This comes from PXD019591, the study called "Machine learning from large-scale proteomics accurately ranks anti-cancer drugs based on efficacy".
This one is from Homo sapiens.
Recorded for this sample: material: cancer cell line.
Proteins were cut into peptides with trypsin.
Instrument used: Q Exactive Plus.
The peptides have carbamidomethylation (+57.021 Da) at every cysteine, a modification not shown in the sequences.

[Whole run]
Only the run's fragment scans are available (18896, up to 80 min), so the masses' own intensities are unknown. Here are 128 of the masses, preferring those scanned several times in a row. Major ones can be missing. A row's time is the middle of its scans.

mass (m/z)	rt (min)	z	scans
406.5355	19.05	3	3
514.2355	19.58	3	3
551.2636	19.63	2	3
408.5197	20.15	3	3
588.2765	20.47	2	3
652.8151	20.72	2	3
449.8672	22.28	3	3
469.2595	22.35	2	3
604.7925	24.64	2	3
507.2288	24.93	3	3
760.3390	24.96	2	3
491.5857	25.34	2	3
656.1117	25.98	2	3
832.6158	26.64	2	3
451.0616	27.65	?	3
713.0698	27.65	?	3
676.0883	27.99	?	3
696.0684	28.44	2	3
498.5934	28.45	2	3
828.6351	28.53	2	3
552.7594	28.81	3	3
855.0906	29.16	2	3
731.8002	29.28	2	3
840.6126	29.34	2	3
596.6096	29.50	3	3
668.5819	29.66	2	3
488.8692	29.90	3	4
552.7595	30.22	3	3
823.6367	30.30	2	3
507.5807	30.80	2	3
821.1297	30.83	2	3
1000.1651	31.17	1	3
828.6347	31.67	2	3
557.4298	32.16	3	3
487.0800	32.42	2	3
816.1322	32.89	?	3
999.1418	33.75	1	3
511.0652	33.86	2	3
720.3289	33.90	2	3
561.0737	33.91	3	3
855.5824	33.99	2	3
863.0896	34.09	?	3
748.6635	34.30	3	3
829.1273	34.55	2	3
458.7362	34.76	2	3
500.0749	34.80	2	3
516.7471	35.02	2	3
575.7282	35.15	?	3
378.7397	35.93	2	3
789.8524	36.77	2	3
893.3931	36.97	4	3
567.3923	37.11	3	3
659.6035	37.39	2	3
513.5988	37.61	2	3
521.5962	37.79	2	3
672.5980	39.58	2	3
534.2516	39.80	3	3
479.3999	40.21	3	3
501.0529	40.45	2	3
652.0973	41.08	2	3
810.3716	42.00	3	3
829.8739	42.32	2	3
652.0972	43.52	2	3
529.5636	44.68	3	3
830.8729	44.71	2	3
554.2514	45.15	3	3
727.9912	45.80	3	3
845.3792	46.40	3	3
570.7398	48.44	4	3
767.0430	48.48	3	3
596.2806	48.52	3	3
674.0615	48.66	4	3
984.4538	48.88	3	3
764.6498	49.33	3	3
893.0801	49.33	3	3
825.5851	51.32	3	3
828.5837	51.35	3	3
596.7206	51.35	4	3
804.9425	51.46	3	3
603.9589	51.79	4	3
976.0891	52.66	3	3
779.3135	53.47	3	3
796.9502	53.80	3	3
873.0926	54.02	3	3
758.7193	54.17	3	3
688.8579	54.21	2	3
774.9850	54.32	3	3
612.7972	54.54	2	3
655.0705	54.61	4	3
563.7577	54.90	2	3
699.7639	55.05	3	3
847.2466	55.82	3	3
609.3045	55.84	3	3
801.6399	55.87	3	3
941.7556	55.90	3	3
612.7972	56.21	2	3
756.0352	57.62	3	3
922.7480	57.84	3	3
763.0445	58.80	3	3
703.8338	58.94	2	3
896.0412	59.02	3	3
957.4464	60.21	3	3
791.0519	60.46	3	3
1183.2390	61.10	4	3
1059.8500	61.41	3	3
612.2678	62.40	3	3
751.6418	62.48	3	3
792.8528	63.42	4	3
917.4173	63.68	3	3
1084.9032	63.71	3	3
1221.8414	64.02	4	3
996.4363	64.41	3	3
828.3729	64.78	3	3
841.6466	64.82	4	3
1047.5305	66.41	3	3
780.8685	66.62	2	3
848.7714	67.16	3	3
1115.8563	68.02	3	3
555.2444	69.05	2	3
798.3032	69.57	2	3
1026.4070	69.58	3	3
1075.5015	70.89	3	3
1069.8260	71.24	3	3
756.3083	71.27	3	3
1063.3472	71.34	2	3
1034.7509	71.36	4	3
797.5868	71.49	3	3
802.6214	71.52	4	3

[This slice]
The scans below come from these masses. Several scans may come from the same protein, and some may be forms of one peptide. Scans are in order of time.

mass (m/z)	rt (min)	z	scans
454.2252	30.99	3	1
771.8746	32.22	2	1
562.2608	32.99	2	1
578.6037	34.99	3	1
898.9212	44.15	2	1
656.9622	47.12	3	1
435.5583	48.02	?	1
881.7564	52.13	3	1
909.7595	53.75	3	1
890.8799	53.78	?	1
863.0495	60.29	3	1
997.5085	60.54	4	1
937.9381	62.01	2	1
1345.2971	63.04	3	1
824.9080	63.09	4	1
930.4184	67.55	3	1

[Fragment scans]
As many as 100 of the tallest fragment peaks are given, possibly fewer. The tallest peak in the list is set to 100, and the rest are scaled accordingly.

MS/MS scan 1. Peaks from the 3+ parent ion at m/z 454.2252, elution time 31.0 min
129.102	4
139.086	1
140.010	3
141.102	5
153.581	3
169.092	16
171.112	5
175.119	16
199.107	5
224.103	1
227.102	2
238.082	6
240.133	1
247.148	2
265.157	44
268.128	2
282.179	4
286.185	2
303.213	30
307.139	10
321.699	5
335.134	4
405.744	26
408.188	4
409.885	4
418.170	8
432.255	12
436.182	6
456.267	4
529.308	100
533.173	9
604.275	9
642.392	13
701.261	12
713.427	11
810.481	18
Putative peptide: QGS[Phospho]PTPALPEKR
Probability correct: 98%
Ion assignments:
| m/z | ion |
|---|---|
| 171.112 | PT-CO internal |
| 175.119 | y1 |
| 199.107 | PT internal |
| 227.102 | PE internal |
| 265.157 | y4²⁺ |
| 282.179 | PAL internal |
| 286.185 | y2-NH3 |
| 303.213 | y2 |
| 321.699 | y5²⁺ |
| 405.744 | y7²⁺ |
| 432.255 | y3 |
| 456.267 | y8²⁺ |
| 529.308 | y4 |
| 533.173 | b5-H2O |
| 642.392 | y5 |
| 701.261 | b7-H2O |
| 713.427 | y6 |
| 810.481 | y7 |

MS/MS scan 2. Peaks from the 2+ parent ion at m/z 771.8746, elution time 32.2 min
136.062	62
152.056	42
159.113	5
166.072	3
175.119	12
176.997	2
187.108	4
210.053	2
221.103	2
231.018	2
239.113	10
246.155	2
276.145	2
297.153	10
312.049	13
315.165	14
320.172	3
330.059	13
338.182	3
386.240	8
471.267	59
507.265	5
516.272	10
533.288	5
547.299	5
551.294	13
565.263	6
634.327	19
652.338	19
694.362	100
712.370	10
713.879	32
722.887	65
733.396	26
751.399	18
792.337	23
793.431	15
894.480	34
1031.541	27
Putative peptide: SVAGVHTVPGS[Phospho]PQAR
Probability correct: 99%
Ion assignments:
| m/z | ion |
|---|---|
| 159.113 | a2 |
| 175.119 | y1 |
| 187.108 | b2 |
| 221.103 | HT-H2O internal |
| 239.113 | HT internal |
| 246.155 | y2 |
| 297.153 | b4-H2O |
| 315.165 | b4 |
| 320.172 | VHT-H2O internal |
| 338.182 | VHT internal |
| 471.267 | y4 |
| 516.272 | y10-H3PO4²⁺ |
| 533.288 | b6-H2O |
| 551.294 | b6 |
| 565.263 | y10²⁺ |
| 634.327 | b7-H2O |
| 652.338 | b7 |
| 694.362 | y7-H3PO4 |
| 722.887 | precursor-H3PO4²⁺ |
| 733.396 | b8-H2O |
| 751.399 | b8 |
| 792.337 | y7 |
| 793.431 | y8-H3PO4 |
| 894.480 | y9-H3PO4 |
| 1031.541 | y10-H3PO4 |

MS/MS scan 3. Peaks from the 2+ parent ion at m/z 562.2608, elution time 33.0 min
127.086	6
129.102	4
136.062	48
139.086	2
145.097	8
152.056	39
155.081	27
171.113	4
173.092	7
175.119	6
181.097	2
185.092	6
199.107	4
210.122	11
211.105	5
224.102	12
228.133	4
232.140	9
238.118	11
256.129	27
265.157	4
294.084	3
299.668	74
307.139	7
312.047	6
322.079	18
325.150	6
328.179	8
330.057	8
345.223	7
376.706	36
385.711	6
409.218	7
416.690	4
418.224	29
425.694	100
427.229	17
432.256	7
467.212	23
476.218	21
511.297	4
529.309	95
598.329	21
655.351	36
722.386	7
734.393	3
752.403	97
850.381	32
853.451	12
Putative peptide: ATTPGS[Phospho]PSLGR
Probability correct: 99%
Ion assignments:
| m/z | ion |
|---|---|
| 145.097 | a2 |
| 155.081 | b2-H2O |
| 171.113 | LG internal |
| 173.092 | b2 |
| 175.119 | y1 |
| 181.097 | TP-H2O internal |
| 185.092 | PS internal |
| 199.107 | TP internal |
| 232.140 | y2 |
| 256.129 | b3-H2O |
| 265.157 | y5²⁺ |
| 299.668 | y6-H3PO4²⁺ |
| 322.079 | PGS[Phospho] internal |
| 328.179 | y7-H3PO4²⁺ |
| 345.223 | y3 |
| 376.706 | y8-H3PO4²⁺ |
| 416.690 | y8-H2O²⁺ |
| 425.694 | y8²⁺ |
| 427.229 | y9-H3PO4²⁺ |
| 432.256 | y4 |
| 467.212 | y9-H2O²⁺ |
| 476.218 | y9²⁺ |
| 511.297 | y5-H2O |
| 529.309 | y5 |
| 598.329 | y6-H3PO4 |
| 655.351 | y7-H3PO4 |
| 752.403 | y8-H3PO4 |
| 850.381 | y8 |
| 853.451 | y9-H3PO4 |

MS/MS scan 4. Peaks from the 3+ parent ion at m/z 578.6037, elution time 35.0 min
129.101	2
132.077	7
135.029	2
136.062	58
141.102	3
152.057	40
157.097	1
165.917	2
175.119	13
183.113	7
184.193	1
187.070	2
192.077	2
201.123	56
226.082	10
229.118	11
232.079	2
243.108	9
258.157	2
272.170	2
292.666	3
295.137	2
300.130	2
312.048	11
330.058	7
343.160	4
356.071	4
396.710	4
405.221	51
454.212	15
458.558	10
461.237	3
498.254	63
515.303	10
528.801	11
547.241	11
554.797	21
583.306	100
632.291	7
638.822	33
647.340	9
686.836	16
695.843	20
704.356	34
Putative peptide: DLNQGIGEPQS[Phospho]PSRR
Probability correct: 99%
Ion assignments:
| m/z | ion |
|---|---|
| 175.119 | y1 |
| 187.070 | GE internal |
| 201.123 | a2 |
| 229.118 | b2 |
| 243.108 | NQ internal |
| 258.157 | y4²⁺ |
| 292.666 | y5-H3PO4²⁺ |
| 300.130 | NQG internal |
| 343.160 | b3 |
| 405.221 | y7-H3PO4²⁺ |
| 454.212 | y7²⁺ |
| 498.254 | y9-H3PO4²⁺ |
| 515.303 | y4 |
| 547.241 | y9²⁺ |
| 554.797 | y10-H3PO4²⁺ |
| 583.306 | y11-H3PO4²⁺ |
| 632.291 | y11²⁺ |
| 647.340 | y12-H3PO4²⁺ |
| 704.356 | y13-H3PO4²⁺ |

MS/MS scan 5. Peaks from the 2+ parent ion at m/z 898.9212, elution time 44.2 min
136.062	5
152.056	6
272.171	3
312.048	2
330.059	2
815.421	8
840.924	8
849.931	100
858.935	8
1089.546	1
Putative peptide: S[Phospho]AVEQLCLAESTRPR
Probability correct: 55%
Ion assignments:
| m/z | ion |
|---|---|
| 272.171 | y2 |
| 815.421 | y14²⁺ |
| 849.931 | precursor-H3PO4²⁺ |
| 1089.546 | y9 |

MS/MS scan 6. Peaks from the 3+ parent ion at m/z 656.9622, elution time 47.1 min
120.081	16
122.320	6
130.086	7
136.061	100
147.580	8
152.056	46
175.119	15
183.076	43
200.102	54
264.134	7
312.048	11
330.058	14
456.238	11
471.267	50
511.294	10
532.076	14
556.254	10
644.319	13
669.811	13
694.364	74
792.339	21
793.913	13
Relative to scan 2, the neutral mass is about 426.13 Da heavier. Recurring here: scan 2's y1, y4 and y7.
Putative peptide: AQFSVAGVHT[Phospho]VPGS[Phospho]PQAR
Probability correct: 85%
Ion assignments:
| m/z | ion |
|---|---|
| 120.081 | immonium F |
| 175.119 | y1 |
| 183.076 | b2-NH3 |
| 200.102 | b2 |
| 471.267 | y4 |
| 556.254 | y10-H3PO4²⁺ |
| 669.811 | y13-H3PO4²⁺ |
| 694.364 | y7-H3PO4 |
| 792.339 | y7 |

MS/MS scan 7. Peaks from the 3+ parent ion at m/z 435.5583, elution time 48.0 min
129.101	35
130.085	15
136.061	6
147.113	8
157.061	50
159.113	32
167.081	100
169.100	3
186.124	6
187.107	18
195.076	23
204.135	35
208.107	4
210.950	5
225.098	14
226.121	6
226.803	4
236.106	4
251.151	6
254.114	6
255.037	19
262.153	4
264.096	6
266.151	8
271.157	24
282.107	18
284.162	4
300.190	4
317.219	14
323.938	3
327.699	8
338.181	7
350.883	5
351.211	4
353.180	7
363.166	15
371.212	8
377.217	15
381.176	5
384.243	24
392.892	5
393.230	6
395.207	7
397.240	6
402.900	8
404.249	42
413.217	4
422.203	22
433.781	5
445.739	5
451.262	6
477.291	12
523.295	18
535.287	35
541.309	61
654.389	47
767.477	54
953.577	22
Putative peptide: SS[Phospho]PSVLIHSLGK
Probability correct: 60%
Alternatives: S[Phospho]SPSVLIHSLGK (prob. 35%)
Ion assignments (top candidate):
| m/z | ion |
|---|---|
| 129.101 | y1-H2O |
| 130.085 | y1-NH3 |
| 147.113 | y1 |
| 157.061 | b2-H3PO4 |
| 159.113 | y3²⁺ |
| 186.124 | y2-H2O |
| 187.107 | y2-NH3 |
| 204.135 | y2 |
| 225.098 | HS internal |
| 251.151 | IH internal |
| 254.114 | b3-H3PO4 |
| 255.037 | b2 |
| 262.153 | y5-H2O²⁺ |
| 266.151 | PSV-H2O internal |
| 271.157 | y5²⁺ |
| 284.162 | PSV internal |
| 300.190 | y3-NH3 |
| 317.219 | y3 |
| 327.699 | y6²⁺ |
| 338.181 | IHS internal |
| 350.883 | y10³⁺ |
| 384.243 | y7²⁺ |
| 402.900 | precursor-H3PO4³⁺ |
| 404.249 | y4 |
| 433.781 | y8²⁺ |
| 445.739 | b9-H3PO4²⁺ |
| 477.291 | y9²⁺ |
| 523.295 | y5-H2O |
| 541.309 | y5 |
| 654.389 | y6 |
| 767.477 | y7 |
| 953.577 | y9 |

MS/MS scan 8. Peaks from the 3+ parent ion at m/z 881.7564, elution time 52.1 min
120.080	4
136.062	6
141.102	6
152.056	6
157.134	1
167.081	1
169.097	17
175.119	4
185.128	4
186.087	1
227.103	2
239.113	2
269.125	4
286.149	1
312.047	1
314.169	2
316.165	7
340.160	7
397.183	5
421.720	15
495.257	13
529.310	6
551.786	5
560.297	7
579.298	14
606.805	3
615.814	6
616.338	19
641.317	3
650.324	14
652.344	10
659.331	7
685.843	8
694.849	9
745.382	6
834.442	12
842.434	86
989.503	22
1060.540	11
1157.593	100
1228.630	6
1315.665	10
Putative peptide: no reliable match

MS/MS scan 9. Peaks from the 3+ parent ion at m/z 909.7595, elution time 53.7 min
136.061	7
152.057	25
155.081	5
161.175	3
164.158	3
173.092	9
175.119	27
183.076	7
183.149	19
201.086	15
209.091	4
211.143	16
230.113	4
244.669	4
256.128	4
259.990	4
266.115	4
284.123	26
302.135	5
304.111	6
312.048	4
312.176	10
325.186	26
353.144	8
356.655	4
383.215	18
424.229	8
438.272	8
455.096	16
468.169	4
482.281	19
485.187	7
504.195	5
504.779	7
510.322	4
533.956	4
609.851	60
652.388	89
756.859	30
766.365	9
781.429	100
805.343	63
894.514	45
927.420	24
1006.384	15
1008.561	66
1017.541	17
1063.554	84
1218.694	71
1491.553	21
Putative peptide: EATSDPSRT[Phospho]PEEEPLNLEGLVAHR
Probability correct: 65%
Alternatives: EATSDPS[Phospho]RTPEEEPLNLEGLVAHR (prob. 30%)
Ion assignments (top candidate):
| m/z | ion |
|---|---|
| 173.092 | a2 |
| 175.119 | y1 |
| 183.076 | b2-H2O |
| 183.149 | PL-CO internal |
| 201.086 | b2 |
| 211.143 | PL internal |
| 284.123 | b3-H2O |
| 302.135 | b3 |
| 304.111 | TSD internal |
| 312.176 | y2 |
| 325.186 | PLN internal |
| 383.215 | y3 |
| 438.272 | PLNL internal |
| 482.281 | y4 |
| 485.187 | PEEE internal |
| 504.195 | b5 |
| 504.779 | y9²⁺ |
| 609.851 | y11²⁺ |
| 652.388 | y6 |
| 781.429 | y7 |
| 894.514 | y8 |
| 927.420 | b9-H3PO4 |
| 1008.561 | y9 |
| 1063.554 | y19-H3PO4²⁺ |
| 1218.694 | y11 |
| 1491.553 | b13-H2O |

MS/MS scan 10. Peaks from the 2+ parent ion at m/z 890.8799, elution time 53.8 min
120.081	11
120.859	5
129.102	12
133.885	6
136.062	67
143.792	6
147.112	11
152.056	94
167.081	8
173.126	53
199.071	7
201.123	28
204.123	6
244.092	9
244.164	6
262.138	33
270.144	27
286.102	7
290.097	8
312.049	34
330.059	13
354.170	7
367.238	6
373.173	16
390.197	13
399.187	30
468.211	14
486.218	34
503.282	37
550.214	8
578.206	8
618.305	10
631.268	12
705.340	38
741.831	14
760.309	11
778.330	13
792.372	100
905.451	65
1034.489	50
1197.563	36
Putative peptide: SLS[Phospho]ESYELSSDLQDK
Probability correct: 90%
Alternatives: SLSES[Phospho]YELSSDLQDK (prob. 10%)
Ion assignments (top candidate):
| m/z | ion |
|---|---|
| 129.102 | y1-H2O |
| 147.112 | y1 |
| 173.126 | a2 |
| 201.123 | b2 |
| 244.092 | QD internal |
| 262.138 | y2 |
| 270.144 | b3-H3PO4 |
| 290.097 | SSD internal |
| 373.173 | y3-NH3 |
| 390.197 | y3 |
| 399.187 | b4-H3PO4 |
| 486.218 | b5-H3PO4 |
| 503.282 | y4 |
| 618.305 | y5 |
| 705.340 | y6 |
| 741.831 | y13-H3PO4²⁺ |
| 778.330 | b7-H3PO4 |
| 792.372 | y7 |
| 905.451 | y8 |
| 1034.489 | y9 |
| 1197.563 | y10 |

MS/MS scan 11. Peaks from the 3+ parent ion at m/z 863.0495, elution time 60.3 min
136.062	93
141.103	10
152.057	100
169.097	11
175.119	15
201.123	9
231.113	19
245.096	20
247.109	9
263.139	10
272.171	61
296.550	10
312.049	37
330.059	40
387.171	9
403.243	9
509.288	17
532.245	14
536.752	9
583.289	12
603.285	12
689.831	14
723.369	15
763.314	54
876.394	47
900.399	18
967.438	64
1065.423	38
Putative peptide: VM[Oxidation]TIPYQPM[Oxidation]PASS[Phospho]PVICAGGQDR
Probability correct: 50%
Alternatives: VM[Oxidation]TIPYQPM[Oxidation]PAS[Phospho]SPVICAGGQDR (prob. 20%); VM[Oxidation]TIPY[Phospho]QPM[Oxidation]PASSPVICAGGQDR (prob. 15%); VM[Oxidation]T[Phospho]IPYQPM[Oxidation]PASSPVICAGGQDR (prob. 5%)
Ion assignments (top candidate):
| m/z | ion |
|---|---|
| 175.119 | y1 |
| 247.109 | b2 |
| 532.245 | y5 |
| 603.285 | y6 |
| 763.314 | y7 |
| 876.394 | y8 |

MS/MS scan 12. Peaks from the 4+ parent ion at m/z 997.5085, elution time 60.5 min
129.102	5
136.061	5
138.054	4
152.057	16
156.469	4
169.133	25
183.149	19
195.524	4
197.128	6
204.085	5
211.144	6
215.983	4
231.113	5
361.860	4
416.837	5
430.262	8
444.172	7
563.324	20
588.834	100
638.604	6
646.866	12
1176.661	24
Putative peptide: MEYGPRPADTPPAPS[Phospho]PPPTPAPVPVPLPPSTPAPVPVSK isolated at M+1
Probability correct: 25%
Alternatives: MEYGPRPADT[Phospho]PPAPSPPPTPAPVPVPLPPSTPAPVPVSK isolated at M+1 (prob. 15%); MEYGPRPADTPPAPSPPPT[Phospho]PAPVPVPLPPSTPAPVPVSK isolated at M+1 (prob. 10%); MEY[Phospho]GPRPADTPPAPSPPPTPAPVPVPLPPSTPAPVPVSK isolated at M+1 (prob. 10%)
Ion assignments (top candidate):
| m/z | ion |
|---|---|
| 129.102 | y1-H2O |
| 169.133 | PV-CO internal |
| 183.149 | PL-CO internal |
| 197.128 | PV internal |
| 211.144 | PL internal |
| 430.262 | y4 |
| 588.834 | y12²⁺ |
| 1176.661 | y12 |

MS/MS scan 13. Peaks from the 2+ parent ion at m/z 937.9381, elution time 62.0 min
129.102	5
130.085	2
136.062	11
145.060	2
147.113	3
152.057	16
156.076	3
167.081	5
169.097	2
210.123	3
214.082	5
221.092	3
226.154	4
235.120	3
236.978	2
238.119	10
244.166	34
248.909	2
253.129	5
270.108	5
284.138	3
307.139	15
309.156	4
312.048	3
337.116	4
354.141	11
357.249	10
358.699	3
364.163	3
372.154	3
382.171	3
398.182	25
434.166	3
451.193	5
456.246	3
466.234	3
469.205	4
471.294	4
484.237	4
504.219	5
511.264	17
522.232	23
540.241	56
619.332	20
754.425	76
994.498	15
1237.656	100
Putative peptide: SGSAS[Phospho]PAPGDTLPWNLPK
Probability correct: 95%
Ion assignments:
| m/z | ion |
|---|---|
| 129.102 | y1-H2O |
| 130.085 | y1-NH3 |
| 145.060 | b2 |
| 147.113 | y1 |
| 169.097 | PA internal |
| 214.082 | b3-H2O |
| 226.154 | y2-H2O |
| 244.166 | y2 |
| 270.108 | PGD internal |
| 284.138 | PW internal |
| 357.249 | y3 |
| 372.154 | b5-H3PO4 |
| 398.182 | PWN internal |
| 469.205 | b6-H3PO4 |
| 471.294 | y4 |
| 484.237 | PGDTL internal |
| 511.264 | LPWN internal |
| 540.241 | b7-H3PO4 |
| 619.332 | y11²⁺ |
| 754.425 | y6 |
| 1237.656 | y11 |

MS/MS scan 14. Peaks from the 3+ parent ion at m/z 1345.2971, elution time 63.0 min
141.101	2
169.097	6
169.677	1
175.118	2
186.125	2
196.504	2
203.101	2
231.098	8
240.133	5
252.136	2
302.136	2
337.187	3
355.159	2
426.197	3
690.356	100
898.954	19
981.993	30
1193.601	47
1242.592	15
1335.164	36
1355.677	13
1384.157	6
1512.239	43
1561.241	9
Putative peptide: TEAPAPASSTPQEPWPGPTAPS[Phospho]PTSRPPWAVDPAFAER
Probability correct: 90%
Ion assignments:
| m/z | ion |
|---|---|
| 141.101 | AP-CO internal |
| 169.097 | AP internal |
| 175.118 | y1 |
| 203.101 | a2 |
| 231.098 | b2 |
| 240.133 | APA internal |
| 252.136 | PGP internal |
| 302.136 | b3 |
| 337.187 | APAP internal |
| 355.159 | PQE internal |
| 690.356 | y6 |
| 898.954 | y16²⁺ |
| 981.993 | y18-H3PO4²⁺ |
| 1193.601 | y23-H3PO4²⁺ |
| 1242.592 | y23²⁺ |
| 1335.164 | y25-H3PO4²⁺ |
| 1355.677 | y12 |
| 1384.157 | y25²⁺ |
| 1512.239 | y28-H3PO4²⁺ |
| 1561.241 | y28²⁺ |

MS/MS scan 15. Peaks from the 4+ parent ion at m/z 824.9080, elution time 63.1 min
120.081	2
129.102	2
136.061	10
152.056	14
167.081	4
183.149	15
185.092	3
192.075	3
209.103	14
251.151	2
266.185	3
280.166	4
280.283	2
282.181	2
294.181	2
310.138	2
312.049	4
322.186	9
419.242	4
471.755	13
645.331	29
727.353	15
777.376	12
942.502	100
Putative peptide: AHLESLVASRPS[Phospho]PQPLAET[Phospho]PIPSLPEFPR
Probability correct: 30%
Alternatives: AHLES[Phospho]LVASRPSPQPLAET[Phospho]PIPSLPEFPR (prob. 15%); AHLESLVAS[Phospho]RPSPQPLAET[Phospho]PIPSLPEFPR (prob. 5%)
Ion assignments (top candidate):
| m/z | ion |
|---|---|
| 120.081 | immonium F |
| 167.081 | PS-H2O internal |
| 185.092 | PS internal |
| 209.103 | b2 |
| 251.151 | HL internal |
| 282.181 | PLA internal |
| 322.186 | b3 |
| 419.242 | y3 |
| 471.755 | y8²⁺ |
| 645.331 | y5 |
| 777.376 | b14²⁺ |
| 942.502 | y8 |

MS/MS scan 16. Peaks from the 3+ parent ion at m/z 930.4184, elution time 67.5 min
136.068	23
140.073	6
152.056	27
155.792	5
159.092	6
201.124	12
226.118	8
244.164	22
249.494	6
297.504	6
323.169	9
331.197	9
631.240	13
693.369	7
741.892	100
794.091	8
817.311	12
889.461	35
Putative peptide: DIYPY[Phospho]SDGEWPPQASLSAGELTSPK isolated at M+1
Probability correct: 25%
Alternatives: DIY[Phospho]PYSDGEWPPQASLSAGELTSPK isolated at M+1 (prob. 20%); DIYPYS[Phospho]DGEWPPQASLSAGELTSPK isolated at M+1 (prob. 10%)
Ion assignments (top candidate):
| m/z | ion |
|---|---|
| 159.092 | immonium W |
| 201.124 | a2 |
| 226.118 | PQ internal |
| 244.164 | y2 |
| 323.169 | PPQ internal |
| 331.197 | y3 |
| 693.369 | y14²⁺ |
| 741.892 | y15²⁺ |
| 889.461 | y9 |

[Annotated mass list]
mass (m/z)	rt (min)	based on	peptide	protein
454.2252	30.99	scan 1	QGS[Phospho]PTPALPEKR	TNS1
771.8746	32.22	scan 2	SVAGVHTVPGS[Phospho]PQAR	TNS1
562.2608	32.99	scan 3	ATTPGS[Phospho]PSLGR	TNS1
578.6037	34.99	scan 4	DLNQGIGEPQS[Phospho]PSRR	EFHD2
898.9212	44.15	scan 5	S[Phospho]AVEQLCLAESTRPR (uncertain)	PLEKHA5, if the peptide is right
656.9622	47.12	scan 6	AQFSVAGVHT[Phospho]VPGS[Phospho]PQAR	TNS1
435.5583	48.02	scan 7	SS[Phospho]PSVLIHSLGK (site uncertain)	RAI14
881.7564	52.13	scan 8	unassigned	-
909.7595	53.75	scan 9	EATSDPSRT[Phospho]PEEEPLNLEGLVAHR (site uncertain)	TNS1
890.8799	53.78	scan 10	SLS[Phospho]ESYELSSDLQDK (site uncertain)	IQSEC1
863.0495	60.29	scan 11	VM[Oxidation]TIPYQPM[Oxidation]PASS[Phospho]PVICAGGQDR (site uncertain)	PCBP1
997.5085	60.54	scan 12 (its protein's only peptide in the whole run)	MEYGPRPADTPPAPS[Phospho]PPPTPAPVPVPLPPSTPAPVPVSK isolated at M+1 (only a guess)	EPS8, if the peptide is right (rests on one peptide)
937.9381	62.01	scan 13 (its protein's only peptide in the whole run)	SGSAS[Phospho]PAPGDTLPWNLPK	DST (rests on one peptide)
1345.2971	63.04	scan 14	TEAPAPASSTPQEPWPGPTAPS[Phospho]PTSRPPWAVDPAFAER	PDLIM7
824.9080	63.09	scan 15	AHLESLVASRPS[Phospho]PQPLAET[Phospho]PIPSLPEFPR (only a guess)	TNS1, if the peptide is right
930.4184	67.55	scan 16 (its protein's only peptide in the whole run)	DIYPY[Phospho]SDGEWPPQASLSAGELTSPK isolated at M+1 (only a guess)	LPIN3, if the peptide is right (rests on one peptide)

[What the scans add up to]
- Scans 1, 2, 3, 6 and 9: 5 peptides of Tensin-1 (TNS1, Q9HBL0). These scans cover residues 977-1000, 1268-1285, 1368-1378 and 1483-1494 of its 1839 residues. Scan 15 may belong here too.